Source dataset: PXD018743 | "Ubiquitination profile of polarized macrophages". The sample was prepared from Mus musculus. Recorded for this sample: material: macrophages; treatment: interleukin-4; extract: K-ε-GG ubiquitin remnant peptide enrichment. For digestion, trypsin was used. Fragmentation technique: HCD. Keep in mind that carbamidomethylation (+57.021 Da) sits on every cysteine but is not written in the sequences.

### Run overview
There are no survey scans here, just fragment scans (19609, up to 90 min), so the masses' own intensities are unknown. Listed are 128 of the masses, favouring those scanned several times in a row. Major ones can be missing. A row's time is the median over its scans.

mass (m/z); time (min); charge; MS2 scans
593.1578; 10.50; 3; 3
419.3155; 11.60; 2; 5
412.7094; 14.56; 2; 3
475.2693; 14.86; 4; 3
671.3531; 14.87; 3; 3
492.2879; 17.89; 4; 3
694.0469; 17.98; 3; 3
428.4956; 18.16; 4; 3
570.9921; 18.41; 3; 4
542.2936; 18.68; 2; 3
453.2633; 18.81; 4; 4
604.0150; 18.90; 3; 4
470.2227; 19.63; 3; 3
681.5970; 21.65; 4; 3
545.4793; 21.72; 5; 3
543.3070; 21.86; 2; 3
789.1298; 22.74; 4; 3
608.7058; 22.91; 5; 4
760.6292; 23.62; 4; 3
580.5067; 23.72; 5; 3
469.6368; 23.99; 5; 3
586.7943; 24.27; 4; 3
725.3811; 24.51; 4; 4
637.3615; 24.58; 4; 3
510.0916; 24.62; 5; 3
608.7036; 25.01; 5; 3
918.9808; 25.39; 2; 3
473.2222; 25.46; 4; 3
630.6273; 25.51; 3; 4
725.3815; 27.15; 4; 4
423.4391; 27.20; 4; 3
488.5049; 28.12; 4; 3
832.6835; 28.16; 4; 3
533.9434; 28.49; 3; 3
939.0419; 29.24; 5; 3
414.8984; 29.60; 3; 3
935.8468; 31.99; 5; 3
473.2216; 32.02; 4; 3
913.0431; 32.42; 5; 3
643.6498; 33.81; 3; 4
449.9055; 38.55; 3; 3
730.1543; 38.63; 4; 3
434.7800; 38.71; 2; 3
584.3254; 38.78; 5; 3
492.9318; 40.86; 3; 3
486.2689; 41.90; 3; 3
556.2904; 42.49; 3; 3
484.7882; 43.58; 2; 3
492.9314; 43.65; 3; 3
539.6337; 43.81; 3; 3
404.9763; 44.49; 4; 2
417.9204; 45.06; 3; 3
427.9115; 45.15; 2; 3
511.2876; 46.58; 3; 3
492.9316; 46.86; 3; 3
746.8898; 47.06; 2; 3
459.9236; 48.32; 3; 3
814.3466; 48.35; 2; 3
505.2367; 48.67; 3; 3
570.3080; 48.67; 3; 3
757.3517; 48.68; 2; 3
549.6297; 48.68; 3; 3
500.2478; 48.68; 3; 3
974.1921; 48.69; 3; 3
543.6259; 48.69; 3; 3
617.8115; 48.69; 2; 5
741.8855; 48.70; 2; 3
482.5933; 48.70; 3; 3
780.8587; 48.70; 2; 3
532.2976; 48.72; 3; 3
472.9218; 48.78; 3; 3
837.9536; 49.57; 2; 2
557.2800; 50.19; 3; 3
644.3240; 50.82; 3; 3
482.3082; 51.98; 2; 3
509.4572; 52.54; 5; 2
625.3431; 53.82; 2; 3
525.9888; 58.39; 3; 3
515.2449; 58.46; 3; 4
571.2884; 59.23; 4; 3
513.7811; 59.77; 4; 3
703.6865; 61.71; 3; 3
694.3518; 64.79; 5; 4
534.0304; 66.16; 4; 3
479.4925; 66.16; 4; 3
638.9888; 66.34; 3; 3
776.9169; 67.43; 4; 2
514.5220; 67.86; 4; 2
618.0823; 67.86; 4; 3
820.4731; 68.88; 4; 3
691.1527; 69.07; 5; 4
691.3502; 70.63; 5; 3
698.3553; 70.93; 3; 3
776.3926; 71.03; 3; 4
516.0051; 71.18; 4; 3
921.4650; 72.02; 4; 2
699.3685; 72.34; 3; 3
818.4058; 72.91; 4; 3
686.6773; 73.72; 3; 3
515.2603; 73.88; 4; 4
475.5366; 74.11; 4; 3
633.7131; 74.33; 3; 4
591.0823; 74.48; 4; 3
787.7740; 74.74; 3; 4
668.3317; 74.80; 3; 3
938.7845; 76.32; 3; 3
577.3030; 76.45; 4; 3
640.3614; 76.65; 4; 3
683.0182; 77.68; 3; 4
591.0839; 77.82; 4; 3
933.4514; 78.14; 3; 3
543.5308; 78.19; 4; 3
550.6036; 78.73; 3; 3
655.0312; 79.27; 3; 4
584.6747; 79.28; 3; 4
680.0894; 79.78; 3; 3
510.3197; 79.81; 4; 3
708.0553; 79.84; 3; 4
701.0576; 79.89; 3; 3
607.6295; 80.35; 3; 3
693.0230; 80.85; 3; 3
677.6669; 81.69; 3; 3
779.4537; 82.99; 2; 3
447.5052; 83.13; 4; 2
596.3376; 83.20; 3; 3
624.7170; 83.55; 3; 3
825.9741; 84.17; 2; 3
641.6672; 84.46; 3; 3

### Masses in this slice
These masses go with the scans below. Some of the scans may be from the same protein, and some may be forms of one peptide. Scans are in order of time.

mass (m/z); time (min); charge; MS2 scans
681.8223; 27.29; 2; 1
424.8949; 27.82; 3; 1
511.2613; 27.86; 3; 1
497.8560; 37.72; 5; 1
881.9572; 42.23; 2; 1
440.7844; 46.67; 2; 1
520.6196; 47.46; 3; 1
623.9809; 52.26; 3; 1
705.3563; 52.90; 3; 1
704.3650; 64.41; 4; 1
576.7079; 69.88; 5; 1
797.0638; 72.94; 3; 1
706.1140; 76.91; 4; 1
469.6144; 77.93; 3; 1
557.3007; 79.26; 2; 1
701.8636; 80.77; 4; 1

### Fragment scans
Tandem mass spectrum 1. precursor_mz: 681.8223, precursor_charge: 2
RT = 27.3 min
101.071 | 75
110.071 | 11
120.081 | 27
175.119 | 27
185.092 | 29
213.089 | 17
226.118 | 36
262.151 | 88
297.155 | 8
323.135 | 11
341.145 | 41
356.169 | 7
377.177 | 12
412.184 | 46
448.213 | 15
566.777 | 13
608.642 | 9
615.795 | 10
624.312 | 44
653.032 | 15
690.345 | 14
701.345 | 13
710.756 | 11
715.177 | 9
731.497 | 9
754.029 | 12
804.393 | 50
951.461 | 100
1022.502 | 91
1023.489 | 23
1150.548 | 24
First choice: DPQAFNK[+114.0429]ADSR
Confidence in the match: 0.99
Peaks accounted for:
mz,ion
101.07,imm Q
120.08,imm F
175.12,y1
185.09,a2
213.09,b2
226.12,PQ internal
262.15,y2
297.16,PQA internal
323.14,b3-H2O
341.15,b3
377.18,y3
412.18,b4
448.21,y4
566.78,y9-H2O++
615.80,y10-NH3++
624.31,y10++
690.35,y5
804.39,y6
951.46,y7
1022.50,y8
1150.55,y9

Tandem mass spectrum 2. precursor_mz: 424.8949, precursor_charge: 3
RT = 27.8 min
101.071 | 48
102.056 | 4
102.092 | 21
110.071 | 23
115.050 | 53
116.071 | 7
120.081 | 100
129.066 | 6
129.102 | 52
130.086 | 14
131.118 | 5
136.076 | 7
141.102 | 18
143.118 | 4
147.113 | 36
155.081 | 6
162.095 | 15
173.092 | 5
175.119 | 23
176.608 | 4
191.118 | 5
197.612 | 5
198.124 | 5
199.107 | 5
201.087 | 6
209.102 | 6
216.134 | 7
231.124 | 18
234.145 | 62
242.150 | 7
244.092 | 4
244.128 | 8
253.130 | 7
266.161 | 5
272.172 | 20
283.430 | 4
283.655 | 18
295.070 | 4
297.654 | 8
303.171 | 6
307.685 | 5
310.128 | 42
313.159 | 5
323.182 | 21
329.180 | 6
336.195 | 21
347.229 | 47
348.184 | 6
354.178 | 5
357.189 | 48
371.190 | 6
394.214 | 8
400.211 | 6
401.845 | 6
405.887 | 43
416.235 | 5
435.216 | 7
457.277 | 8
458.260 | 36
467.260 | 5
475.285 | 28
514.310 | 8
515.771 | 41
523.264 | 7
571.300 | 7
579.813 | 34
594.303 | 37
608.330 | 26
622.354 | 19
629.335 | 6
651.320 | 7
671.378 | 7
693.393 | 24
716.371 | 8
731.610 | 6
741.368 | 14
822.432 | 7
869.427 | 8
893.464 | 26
First choice: K[+114.0429]HAEAFQISK
Confidence in the match: 0.99
Peaks accounted for:
mz,ion
101.07,imm Q
102.06,imm E
110.07,imm H
120.08,imm F
129.10,y1-H2O
130.09,y1-NH3
147.11,y1
216.13,y2-H2O
234.15,y2
303.17,y5-NH3++
329.18,QIS internal
347.23,y3
457.28,y4-H2O
458.26,y4-NH3
475.29,y4
515.77,y9++
622.35,y5
651.32,b5
693.39,y6
822.43,y7
893.46,y8

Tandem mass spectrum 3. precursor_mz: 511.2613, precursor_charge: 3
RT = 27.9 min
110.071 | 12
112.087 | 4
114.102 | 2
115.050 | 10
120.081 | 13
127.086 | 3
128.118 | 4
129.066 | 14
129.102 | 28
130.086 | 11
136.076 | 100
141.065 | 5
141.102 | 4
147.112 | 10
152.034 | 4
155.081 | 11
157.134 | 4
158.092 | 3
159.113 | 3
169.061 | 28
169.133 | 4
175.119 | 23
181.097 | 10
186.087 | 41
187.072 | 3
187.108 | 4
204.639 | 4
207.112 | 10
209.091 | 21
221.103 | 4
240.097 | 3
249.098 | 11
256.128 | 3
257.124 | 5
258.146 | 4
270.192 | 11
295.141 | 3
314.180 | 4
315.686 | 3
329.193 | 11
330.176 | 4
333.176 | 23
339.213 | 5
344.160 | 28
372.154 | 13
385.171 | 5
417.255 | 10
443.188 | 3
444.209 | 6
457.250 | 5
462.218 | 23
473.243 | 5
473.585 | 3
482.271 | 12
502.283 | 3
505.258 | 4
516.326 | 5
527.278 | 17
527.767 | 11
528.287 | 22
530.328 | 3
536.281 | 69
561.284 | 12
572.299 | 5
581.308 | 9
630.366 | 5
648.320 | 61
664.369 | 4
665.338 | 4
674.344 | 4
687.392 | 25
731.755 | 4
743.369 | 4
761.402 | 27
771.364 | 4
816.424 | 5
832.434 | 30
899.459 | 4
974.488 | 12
First choice: GQANSK[+114.0429]ALSVEGEK
Confidence in the match: 0.99
Peaks accounted for:
mz,ion
129.10,y1-H2O
130.09,y1-NH3
147.11,y1
158.09,a2
169.06,b2-NH3
186.09,b2
240.10,b3-NH3
257.12,b3
258.15,y2-H2O
333.18,y3
444.21,y4-H2O
462.22,y4
505.26,precursor-H2O+++
561.28,y5
572.30,y10-H2O++
581.31,y10++
648.32,y6
665.34,y12-NH3++
761.40,y7
832.43,y8

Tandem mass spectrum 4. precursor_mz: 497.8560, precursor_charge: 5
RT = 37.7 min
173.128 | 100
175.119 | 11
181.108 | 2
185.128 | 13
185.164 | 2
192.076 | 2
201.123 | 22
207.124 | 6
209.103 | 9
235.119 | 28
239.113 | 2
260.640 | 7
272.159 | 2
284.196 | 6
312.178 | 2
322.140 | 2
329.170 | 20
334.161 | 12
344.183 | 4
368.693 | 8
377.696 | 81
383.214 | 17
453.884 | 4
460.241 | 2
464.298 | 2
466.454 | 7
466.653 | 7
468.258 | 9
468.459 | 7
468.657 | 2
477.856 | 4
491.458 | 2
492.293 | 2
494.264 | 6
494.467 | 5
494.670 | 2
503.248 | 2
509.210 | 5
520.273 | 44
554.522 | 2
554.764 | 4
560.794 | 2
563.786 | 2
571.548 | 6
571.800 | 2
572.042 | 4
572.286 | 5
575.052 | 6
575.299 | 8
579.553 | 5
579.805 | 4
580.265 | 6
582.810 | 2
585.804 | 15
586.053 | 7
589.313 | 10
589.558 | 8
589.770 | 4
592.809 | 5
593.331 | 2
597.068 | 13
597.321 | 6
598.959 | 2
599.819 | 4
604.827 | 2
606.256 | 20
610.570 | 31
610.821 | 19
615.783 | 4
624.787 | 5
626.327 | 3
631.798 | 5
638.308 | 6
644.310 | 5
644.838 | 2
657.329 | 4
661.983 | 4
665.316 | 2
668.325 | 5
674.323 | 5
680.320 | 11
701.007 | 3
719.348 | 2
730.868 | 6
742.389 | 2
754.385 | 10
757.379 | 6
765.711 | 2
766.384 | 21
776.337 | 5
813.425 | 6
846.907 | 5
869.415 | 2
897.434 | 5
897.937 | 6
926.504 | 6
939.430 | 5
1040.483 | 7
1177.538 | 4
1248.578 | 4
First choice: SLALVAHTGYLPHQQDPHHAHR
Confidence in the match: 0.99
Peaks accounted for:
mz,ion
173.13,a2
175.12,y1
181.11,AH-CO internal
185.13,LA internal
201.12,b2
207.12,PH-CO internal
209.10,AH internal
235.12,PH internal
239.11,HT internal
260.64,y4++
272.16,b3
284.20,ALV internal
312.18,y2
322.14,TGY internal
329.17,y5++
377.70,y6++
383.21,y3
453.88,y11+++
503.25,y4-NH3
509.21,HQQD internal
520.27,y4
631.80,y10++
644.31,y16+++
657.33,y5
680.32,y11++
701.01,y18+++
754.39,y6
846.91,y14++
869.42,y7
897.43,y15++
897.94,y15++ isotope

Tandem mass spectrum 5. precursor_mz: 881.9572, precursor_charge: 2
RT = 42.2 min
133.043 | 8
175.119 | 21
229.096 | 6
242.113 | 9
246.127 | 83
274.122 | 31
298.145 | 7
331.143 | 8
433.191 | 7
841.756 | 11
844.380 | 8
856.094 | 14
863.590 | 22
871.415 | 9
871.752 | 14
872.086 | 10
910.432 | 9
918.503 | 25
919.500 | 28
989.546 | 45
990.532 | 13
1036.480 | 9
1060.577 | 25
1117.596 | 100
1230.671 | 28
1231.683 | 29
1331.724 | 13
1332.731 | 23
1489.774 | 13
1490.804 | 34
First choice: CIGTTLGAASSK[+114.0429]EVVR
Confidence in the match: 0.99
Peaks accounted for:
mz,ion
133.04,a1
175.12,y1
246.13,a2
274.12,b2
331.14,b3
918.50,y7
919.50,y7 isotope
989.55,y8
1060.58,y9
1117.60,y10
1230.67,y11
1231.68,y11 isotope
1331.72,y12

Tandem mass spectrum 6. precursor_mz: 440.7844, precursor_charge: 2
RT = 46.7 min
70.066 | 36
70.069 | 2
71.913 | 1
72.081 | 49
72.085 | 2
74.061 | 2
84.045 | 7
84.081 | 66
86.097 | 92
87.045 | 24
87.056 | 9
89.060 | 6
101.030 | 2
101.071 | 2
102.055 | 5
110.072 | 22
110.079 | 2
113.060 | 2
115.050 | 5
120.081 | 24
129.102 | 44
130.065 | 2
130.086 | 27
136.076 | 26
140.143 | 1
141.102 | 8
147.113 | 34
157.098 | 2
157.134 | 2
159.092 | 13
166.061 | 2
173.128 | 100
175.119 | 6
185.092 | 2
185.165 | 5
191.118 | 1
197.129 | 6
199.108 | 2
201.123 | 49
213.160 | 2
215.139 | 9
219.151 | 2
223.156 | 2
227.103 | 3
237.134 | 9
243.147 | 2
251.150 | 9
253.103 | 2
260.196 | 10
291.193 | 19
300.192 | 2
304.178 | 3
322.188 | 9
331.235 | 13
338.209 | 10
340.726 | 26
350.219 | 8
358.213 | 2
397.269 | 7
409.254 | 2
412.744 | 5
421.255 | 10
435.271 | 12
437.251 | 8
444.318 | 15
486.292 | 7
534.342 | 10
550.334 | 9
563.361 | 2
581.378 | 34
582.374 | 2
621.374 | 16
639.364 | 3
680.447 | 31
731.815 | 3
First choice: SLVHLALK
Confidence in the match: 0.99
Peaks accounted for:
mz,ion
72.08,imm V
84.08,imm K-NH3
86.10,imm L/I
110.07,imm H
129.10,y1-H2O
130.09,y1-NH3
147.11,y1
173.13,a2
185.17,LV-CO internal
201.12,b2
213.16,LV internal
223.16,HL-CO internal
237.13,VH internal
251.15,HL internal
260.20,y2
291.19,y5++
300.19,b3
322.19,HLA internal
331.24,y3
340.73,y6++
350.22,LVH internal
397.27,y7++
409.25,a4
421.26,VHLA internal
435.27,HLAL internal
437.25,b4
444.32,y4
550.33,b5
581.38,y5
621.37,b6
680.45,y6

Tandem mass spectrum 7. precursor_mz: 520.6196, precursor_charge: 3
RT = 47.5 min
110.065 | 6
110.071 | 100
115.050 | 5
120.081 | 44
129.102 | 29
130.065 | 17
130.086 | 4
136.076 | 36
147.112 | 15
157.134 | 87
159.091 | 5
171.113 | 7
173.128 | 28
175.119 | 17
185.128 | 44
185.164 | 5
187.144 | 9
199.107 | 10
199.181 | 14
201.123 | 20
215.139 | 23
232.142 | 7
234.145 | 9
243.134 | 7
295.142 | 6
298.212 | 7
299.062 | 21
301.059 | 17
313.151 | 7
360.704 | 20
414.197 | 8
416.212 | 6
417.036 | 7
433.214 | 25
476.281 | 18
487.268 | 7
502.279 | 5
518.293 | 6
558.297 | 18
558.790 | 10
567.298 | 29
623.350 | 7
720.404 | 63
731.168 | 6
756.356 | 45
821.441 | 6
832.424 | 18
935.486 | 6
First choice: ALLEPTNTPFK[+114.0429]SK
Confidence in the match: 0.99
Peaks accounted for:
mz,ion
120.08,imm F
129.10,y1-H2O
130.09,y1-NH3
147.11,y1
157.13,a2
171.11,PT-CO internal
185.13,b2
199.11,PT internal
215.14,LE-CO internal
234.15,y2
243.13,LE internal
295.14,PTN-H2O internal
298.21,b3
313.15,PTN internal
360.70,y5++
414.20,PTNT internal
476.28,y3
487.27,PFK[+114.0429] internal
558.30,y9-H2O++
558.79,y9-NH3++
567.30,y9++
623.35,y4
720.40,y5
821.44,y6
935.49,y7

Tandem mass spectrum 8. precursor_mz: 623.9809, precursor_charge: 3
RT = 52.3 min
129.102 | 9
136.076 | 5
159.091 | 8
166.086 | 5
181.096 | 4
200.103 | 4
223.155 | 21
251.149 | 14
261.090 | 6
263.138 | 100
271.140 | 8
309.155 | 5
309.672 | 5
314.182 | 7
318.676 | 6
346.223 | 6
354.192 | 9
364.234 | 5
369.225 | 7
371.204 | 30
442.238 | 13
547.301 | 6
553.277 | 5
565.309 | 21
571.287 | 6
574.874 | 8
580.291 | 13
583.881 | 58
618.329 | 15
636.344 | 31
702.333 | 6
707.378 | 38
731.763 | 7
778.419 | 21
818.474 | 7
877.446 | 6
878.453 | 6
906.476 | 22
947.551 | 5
First choice: HIINSAAAQMEAK[+114.0429]QPF
Confidence in the match: 0.99
Peaks accounted for:
mz,ion
166.09,y1
200.10,AQ internal
223.16,a2
251.15,b2
261.09,ME internal
263.14,y2
271.14,AAQ internal
309.67,b6-H2O++
314.18,AK[+114.0429] internal
318.68,b6++
346.22,b3-H2O
354.19,b7++
364.23,b3
371.20,K[+114.0429]Q internal
442.24,AK[+114.0429]Q internal
547.30,b5-H2O
565.31,b5
618.33,b6-H2O
636.34,b6
707.38,b7
778.42,b8
906.48,b9

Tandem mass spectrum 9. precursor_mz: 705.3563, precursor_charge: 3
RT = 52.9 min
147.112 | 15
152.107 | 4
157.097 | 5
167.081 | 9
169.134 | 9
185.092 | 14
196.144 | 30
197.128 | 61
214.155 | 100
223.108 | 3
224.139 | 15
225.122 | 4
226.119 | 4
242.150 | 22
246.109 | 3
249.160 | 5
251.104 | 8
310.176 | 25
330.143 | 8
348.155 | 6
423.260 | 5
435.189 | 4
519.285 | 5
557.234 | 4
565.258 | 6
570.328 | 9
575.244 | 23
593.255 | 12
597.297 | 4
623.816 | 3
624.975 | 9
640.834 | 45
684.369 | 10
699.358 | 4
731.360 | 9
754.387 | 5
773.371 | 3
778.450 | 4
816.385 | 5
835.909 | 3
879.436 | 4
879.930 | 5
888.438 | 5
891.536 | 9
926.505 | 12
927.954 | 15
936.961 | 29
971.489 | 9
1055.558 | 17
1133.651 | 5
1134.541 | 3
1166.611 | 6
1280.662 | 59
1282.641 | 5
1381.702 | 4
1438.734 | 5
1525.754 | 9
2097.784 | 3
First choice: QLPSYSGTPQEK[+114.0429]NFLYK
Confidence in the match: 0.99
Peaks accounted for:
mz,ion
147.11,y1
157.10,PS-CO internal
167.08,PS-H2O internal
185.09,PS internal
214.16,a2
223.11,SY-CO internal
224.14,b2-H2O
225.12,b2-NH3
226.12,PQ internal
242.15,b2
246.11,SGT internal
251.10,SY internal
310.18,y2
330.14,PSY-H2O internal
348.16,PSY internal
423.26,y3
435.19,PSYS internal
570.33,y4
593.26,PSYSGT internal
597.30,PQEK[+114.0429] internal
624.98,y15+++
640.83,y9++
684.37,y5
699.36,precursor-H2O+++
754.39,y12-H2O++
816.39,b8-H2O
835.91,y13-H2O++
879.44,y14-H2O++
879.93,y14-NH3++
888.44,y14++
926.51,y6
927.95,y15-H2O++
936.96,y15++
1055.56,y7
1280.66,y9
1381.70,y10
1438.73,y11
1525.75,y12

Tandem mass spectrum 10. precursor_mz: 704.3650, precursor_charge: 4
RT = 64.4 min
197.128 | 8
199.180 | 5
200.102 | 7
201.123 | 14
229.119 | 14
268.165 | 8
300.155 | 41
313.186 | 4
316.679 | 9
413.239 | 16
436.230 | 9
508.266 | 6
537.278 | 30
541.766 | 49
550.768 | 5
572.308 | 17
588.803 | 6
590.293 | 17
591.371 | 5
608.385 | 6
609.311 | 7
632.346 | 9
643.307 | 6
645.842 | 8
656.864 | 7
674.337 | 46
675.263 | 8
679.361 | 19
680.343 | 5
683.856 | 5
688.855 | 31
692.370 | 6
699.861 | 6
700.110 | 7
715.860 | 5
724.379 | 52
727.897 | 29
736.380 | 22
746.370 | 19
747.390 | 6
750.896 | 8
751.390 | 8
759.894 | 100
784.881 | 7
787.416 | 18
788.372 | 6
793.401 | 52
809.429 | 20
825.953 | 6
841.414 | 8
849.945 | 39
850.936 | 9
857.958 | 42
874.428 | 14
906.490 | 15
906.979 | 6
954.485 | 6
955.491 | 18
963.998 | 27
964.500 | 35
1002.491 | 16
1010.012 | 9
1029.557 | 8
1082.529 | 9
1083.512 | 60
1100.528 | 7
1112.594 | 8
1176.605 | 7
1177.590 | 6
First choice: QAILSHFSTDPVAASIM[+15.9949]K[+114.0429]IHTFNR
Confidence in the match: 0.99
Peaks accounted for:
mz,ion
197.13,PV internal
200.10,b2
201.12,LS internal
268.17,PVA internal
313.19,b3
316.68,b6-H2O++
436.23,y3
537.28,y4
541.77,b10-H2O++
550.77,b10++
572.31,y14+++
588.80,y8++
590.29,b11-H2O++
632.35,b6-H2O
674.34,y5
680.34,y10-NH3++
688.86,y10++
699.86,precursor-H2O++++
700.11,precursor-NH3++++
715.86,y11-NH3++
724.38,y11++
727.90,y12-CH4SO++
750.90,y12-H2O++
751.39,y12-NH3++
759.89,y12++
787.42,y6
809.43,y13++
825.95,y14-CH4SO++
857.96,y14++
1029.56,y7
1082.53,b10-H2O
1083.51,b10-NH3
1100.53,b10
1112.59,y8-CH4SO
1176.61,y8

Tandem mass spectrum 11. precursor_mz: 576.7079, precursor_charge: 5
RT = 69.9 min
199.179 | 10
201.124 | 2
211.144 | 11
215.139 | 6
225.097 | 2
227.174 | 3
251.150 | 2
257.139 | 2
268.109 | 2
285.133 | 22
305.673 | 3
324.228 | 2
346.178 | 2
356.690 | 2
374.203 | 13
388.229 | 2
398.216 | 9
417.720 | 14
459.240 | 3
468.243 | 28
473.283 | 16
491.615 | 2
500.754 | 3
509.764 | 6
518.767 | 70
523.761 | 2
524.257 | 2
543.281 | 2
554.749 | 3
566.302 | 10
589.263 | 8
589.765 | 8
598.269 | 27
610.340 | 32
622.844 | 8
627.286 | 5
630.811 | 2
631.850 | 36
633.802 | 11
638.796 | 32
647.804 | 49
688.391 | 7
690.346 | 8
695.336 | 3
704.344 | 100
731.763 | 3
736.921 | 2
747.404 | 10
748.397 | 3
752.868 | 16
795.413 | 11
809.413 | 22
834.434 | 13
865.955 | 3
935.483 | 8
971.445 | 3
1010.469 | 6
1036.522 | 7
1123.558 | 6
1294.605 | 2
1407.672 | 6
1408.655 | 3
First choice: FHLNDLACHSVLPLLLTTSHHNALR
Confidence in the match: 0.99
Peaks accounted for:
mz,ion
199.18,LL-CO internal
211.14,LP internal
215.14,LT internal
225.10,HS internal
227.17,LL internal
251.15,HL internal
257.14,a2
285.13,b2
305.67,y5++
324.23,LPL internal
346.18,y9+++
374.20,y6++
398.22,b3
417.72,y7++
459.24,y8-H2O++
468.24,y8++
473.28,y4
491.62,y13+++
509.76,y9-H2O++
518.77,y9++
554.75,b9++
566.30,y10-H2O++
589.26,b10-H2O++
589.77,b10-H2O++ isotope
598.27,b10++
610.34,y5
622.84,y11-H2O++
627.29,b5
631.85,y11++
638.80,b11-H2O++
647.80,b11++
688.39,y12++
695.34,b12-H2O++
704.34,b12++
736.92,y13++
747.40,y6
752.87,b13++
809.41,b14++
834.43,y7
865.96,b15++
935.48,y8
971.45,b8
1036.52,y9
1294.61,b11
1407.67,b12

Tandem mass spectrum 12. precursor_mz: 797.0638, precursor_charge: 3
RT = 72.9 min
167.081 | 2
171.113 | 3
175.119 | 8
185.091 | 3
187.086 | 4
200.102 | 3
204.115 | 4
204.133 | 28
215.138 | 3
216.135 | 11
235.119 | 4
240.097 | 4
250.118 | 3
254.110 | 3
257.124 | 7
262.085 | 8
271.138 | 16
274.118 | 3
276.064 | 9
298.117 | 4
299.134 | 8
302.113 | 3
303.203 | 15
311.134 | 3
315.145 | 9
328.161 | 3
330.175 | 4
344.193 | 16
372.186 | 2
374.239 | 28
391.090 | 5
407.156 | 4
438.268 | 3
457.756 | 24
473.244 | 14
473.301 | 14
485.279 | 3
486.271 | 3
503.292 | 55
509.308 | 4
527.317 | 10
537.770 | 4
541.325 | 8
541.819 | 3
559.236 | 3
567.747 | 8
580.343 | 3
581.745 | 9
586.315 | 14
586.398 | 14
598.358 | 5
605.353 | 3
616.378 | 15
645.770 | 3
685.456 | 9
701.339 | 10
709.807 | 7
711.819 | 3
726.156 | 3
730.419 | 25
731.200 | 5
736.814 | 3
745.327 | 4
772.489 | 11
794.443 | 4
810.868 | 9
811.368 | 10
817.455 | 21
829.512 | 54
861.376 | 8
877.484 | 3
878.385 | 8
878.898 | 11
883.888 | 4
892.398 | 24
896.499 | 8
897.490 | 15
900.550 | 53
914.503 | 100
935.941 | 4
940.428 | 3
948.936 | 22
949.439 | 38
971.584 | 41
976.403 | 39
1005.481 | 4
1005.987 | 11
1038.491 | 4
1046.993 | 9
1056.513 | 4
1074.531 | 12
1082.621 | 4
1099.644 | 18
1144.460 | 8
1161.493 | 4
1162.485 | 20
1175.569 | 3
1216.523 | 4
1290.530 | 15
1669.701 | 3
First choice: TK[+114.0429]ELDCDWQQAAGSVLVAVGK
Confidence in the match: 0.99
Peaks accounted for:
mz,ion
171.11,VA internal
200.10,QA internal
204.13,y2
257.12,QQ internal
271.14,QAA internal
274.12,DW-CO internal
276.06,DC internal
302.11,DW internal
303.20,y3
315.15,WQ internal
328.16,QQA internal
344.19,b2
372.19,K[+114.0429]E internal
374.24,y4
391.09,DCD internal
473.24,b3
473.30,y5
541.33,y12-H2O++
541.82,y12-NH3++
581.75,b8++
586.32,b4
586.40,y6
605.35,y13-H2O++
645.77,b9++
685.46,y7
701.34,b5
709.81,b10++
736.81,b11-NH3++
745.33,b11++
772.49,y8
829.51,y9
861.38,b6
900.55,y10
971.58,y11
976.40,b7
1082.62,y12-NH3
1099.64,y12
1144.46,b8-H2O
1162.49,b8
1290.53,b9
Probable co-eluting peptide: SKNYEFM[+15.9949]WNPHLGYILTCPSNLGTGLR, charge 4, m/z 796.89; its peaks: y1 175.12, b2 216.14, b3 330.18, y5 503.29, y6 616.38, y7 730.42, y8 817.46, y9 914.50, y10 1074.53

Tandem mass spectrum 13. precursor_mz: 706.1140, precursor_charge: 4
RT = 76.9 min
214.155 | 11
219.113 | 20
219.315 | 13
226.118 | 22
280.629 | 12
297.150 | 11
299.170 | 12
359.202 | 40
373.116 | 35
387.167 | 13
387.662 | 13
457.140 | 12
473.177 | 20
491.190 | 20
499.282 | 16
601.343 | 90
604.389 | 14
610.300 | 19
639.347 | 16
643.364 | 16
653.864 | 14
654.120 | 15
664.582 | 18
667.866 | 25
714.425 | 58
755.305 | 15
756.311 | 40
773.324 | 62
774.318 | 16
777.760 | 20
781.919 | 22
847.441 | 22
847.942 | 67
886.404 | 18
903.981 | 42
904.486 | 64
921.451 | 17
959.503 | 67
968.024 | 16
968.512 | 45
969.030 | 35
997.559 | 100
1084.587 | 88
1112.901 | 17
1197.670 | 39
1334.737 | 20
First choice: QNM[+15.9949]TPQGLQIMVEHLSPWIK[+114.0429]SPR isolated at M+1
Confidence in the match: 0.99
Peaks accounted for:
mz,ion
226.12,PQ internal
299.17,QGL internal
359.20,y3
373.12,b3-NH3
473.18,b4-H2O
491.19,b4
499.28,y7++
601.34,y4
667.87,y10++
714.43,y5
755.31,b7-H2O
756.31,b7-H2O isotope
773.32,b7
781.92,y12++
847.44,y13++
847.94,y13++ isotope
886.40,b8
903.98,y14++
904.49,y14++ isotope
959.50,y15-NH3++
968.02,y15++
997.56,y7
1084.59,y8
1197.67,y9
1334.74,y10

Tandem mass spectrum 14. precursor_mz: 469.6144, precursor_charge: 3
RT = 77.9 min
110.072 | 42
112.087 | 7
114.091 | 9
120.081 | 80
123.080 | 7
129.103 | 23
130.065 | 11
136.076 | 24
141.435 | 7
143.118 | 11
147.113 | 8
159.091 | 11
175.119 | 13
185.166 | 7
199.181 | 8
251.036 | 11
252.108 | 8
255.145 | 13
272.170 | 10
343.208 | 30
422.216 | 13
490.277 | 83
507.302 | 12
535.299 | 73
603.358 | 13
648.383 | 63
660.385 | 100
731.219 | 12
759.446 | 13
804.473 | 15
First choice: HNLGLLVGLFAPR
Confidence in the match: 0.99
Peaks accounted for:
mz,ion
110.07,imm H
112.09,imm R-NH3
120.08,imm F
175.12,y1
252.11,b2
255.15,y2-NH3
272.17,y2
343.21,y3
422.22,b4
490.28,y4
507.30,a5
535.30,b5
603.36,y5
648.38,b6
660.39,y6
759.45,y7
804.47,b8

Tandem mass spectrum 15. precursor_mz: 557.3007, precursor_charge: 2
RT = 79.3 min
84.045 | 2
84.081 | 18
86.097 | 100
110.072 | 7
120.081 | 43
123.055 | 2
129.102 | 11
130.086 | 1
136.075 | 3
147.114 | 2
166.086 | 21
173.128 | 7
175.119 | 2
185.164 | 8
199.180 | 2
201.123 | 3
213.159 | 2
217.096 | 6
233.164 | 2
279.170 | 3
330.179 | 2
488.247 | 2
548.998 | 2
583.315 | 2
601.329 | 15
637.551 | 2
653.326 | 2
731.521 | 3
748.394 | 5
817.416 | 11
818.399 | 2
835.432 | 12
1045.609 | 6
First choice: K[+114.0429]STGIFSIF
Confidence in the match: 0.99
Peaks accounted for:
mz,ion
86.10,imm L/I
120.08,imm F
166.09,y1
173.13,SI-CO internal
201.12,SI internal
279.17,y2
330.18,b2
488.25,b4
583.32,b5-H2O
601.33,b5
748.39,b6
817.42,b7-H2O
818.40,b7-NH3
835.43,b7

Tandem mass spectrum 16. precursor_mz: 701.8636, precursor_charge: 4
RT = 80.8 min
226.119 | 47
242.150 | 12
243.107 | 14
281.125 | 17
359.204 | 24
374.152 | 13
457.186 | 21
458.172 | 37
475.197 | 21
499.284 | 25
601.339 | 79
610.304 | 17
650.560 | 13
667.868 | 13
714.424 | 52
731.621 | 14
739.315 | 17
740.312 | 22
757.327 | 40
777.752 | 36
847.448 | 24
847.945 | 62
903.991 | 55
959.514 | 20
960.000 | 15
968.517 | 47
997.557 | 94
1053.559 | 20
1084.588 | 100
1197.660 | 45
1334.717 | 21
First choice: QNMTPQGLQIMVEHLSPWIK[+114.0429]SPR
Confidence in the match: 0.99
Peaks accounted for:
mz,ion
226.12,PQ internal
242.15,LQ internal
243.11,b2
359.20,y3
374.15,b3
457.19,b4-H2O
458.17,b4-NH3
475.20,b4
499.28,y7++
601.34,y4
667.87,y10++
714.42,y5
739.32,b7-H2O
740.31,b7-NH3
757.33,b7
847.45,y13++
903.99,y14++
959.51,y15-NH3++
997.56,y7
1084.59,y8
1197.66,y9
1334.72,y10

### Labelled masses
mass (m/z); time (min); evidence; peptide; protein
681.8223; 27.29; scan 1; DPQAFNK[+114.0429]ADSR; Dmxl1
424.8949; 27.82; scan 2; K[+114.0429]HAEAFQISK; Mroh1
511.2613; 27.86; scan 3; GQANSK[+114.0429]ALSVEGEK; Dmxl1
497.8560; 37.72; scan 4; SLALVAHTGYLPHQQDPHHAHR; Dmxl1
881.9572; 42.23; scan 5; CIGTTLGAASSK[+114.0429]EVVR; Mroh1
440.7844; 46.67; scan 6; SLVHLALK; Mroh1
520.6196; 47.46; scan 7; ALLEPTNTPFK[+114.0429]SK; Dmxl1
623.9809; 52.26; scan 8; HIINSAAAQMEAK[+114.0429]QPF; Mroh1
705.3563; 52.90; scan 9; QLPSYSGTPQEK[+114.0429]NFLYK; Mroh1
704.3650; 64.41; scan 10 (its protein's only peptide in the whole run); QAILSHFSTDPVAASIM[+15.9949]K[+114.0429]IHTFNR; Ubxn6 (rests on one peptide)
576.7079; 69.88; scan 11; FHLNDLACHSVLPLLLTTSHHNALR; Dmxl1
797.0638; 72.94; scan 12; TK[+114.0429]ELDCDWQQAAGSVLVAVGK; Mroh1
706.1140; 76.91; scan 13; QNM[+15.9949]TPQGLQIMVEHLSPWIK[+114.0429]SPR isolated at M+1; Mroh1
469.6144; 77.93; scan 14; HNLGLLVGLFAPR; Mroh1
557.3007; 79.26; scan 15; K[+114.0429]STGIFSIF; Mroh1
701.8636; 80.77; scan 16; QNMTPQGLQIMVEHLSPWIK[+114.0429]SPR; Mroh1

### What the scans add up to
- Scans 1, 3, 4, 7 and 11: 5 peptides of DmX-like protein 1 (Dmxl1, Q6PNC0). These scans cover residues 322-343, 636-660, 1383-1393, 2364-2377 and 2558-2570 of its 3013 residues.
- Scans 2, 5, 6, 8, 9, 12, 13, 14, 15 and 16: 9 peptides of Maestro heat-like repeat-containing protein family member 1 (Mroh1, E0CZ22). These scans cover residues 99-119, 276-285, 375-390, 506-513, 633-665, 716-724, 909-931 and 962-974 of its 1640 residues.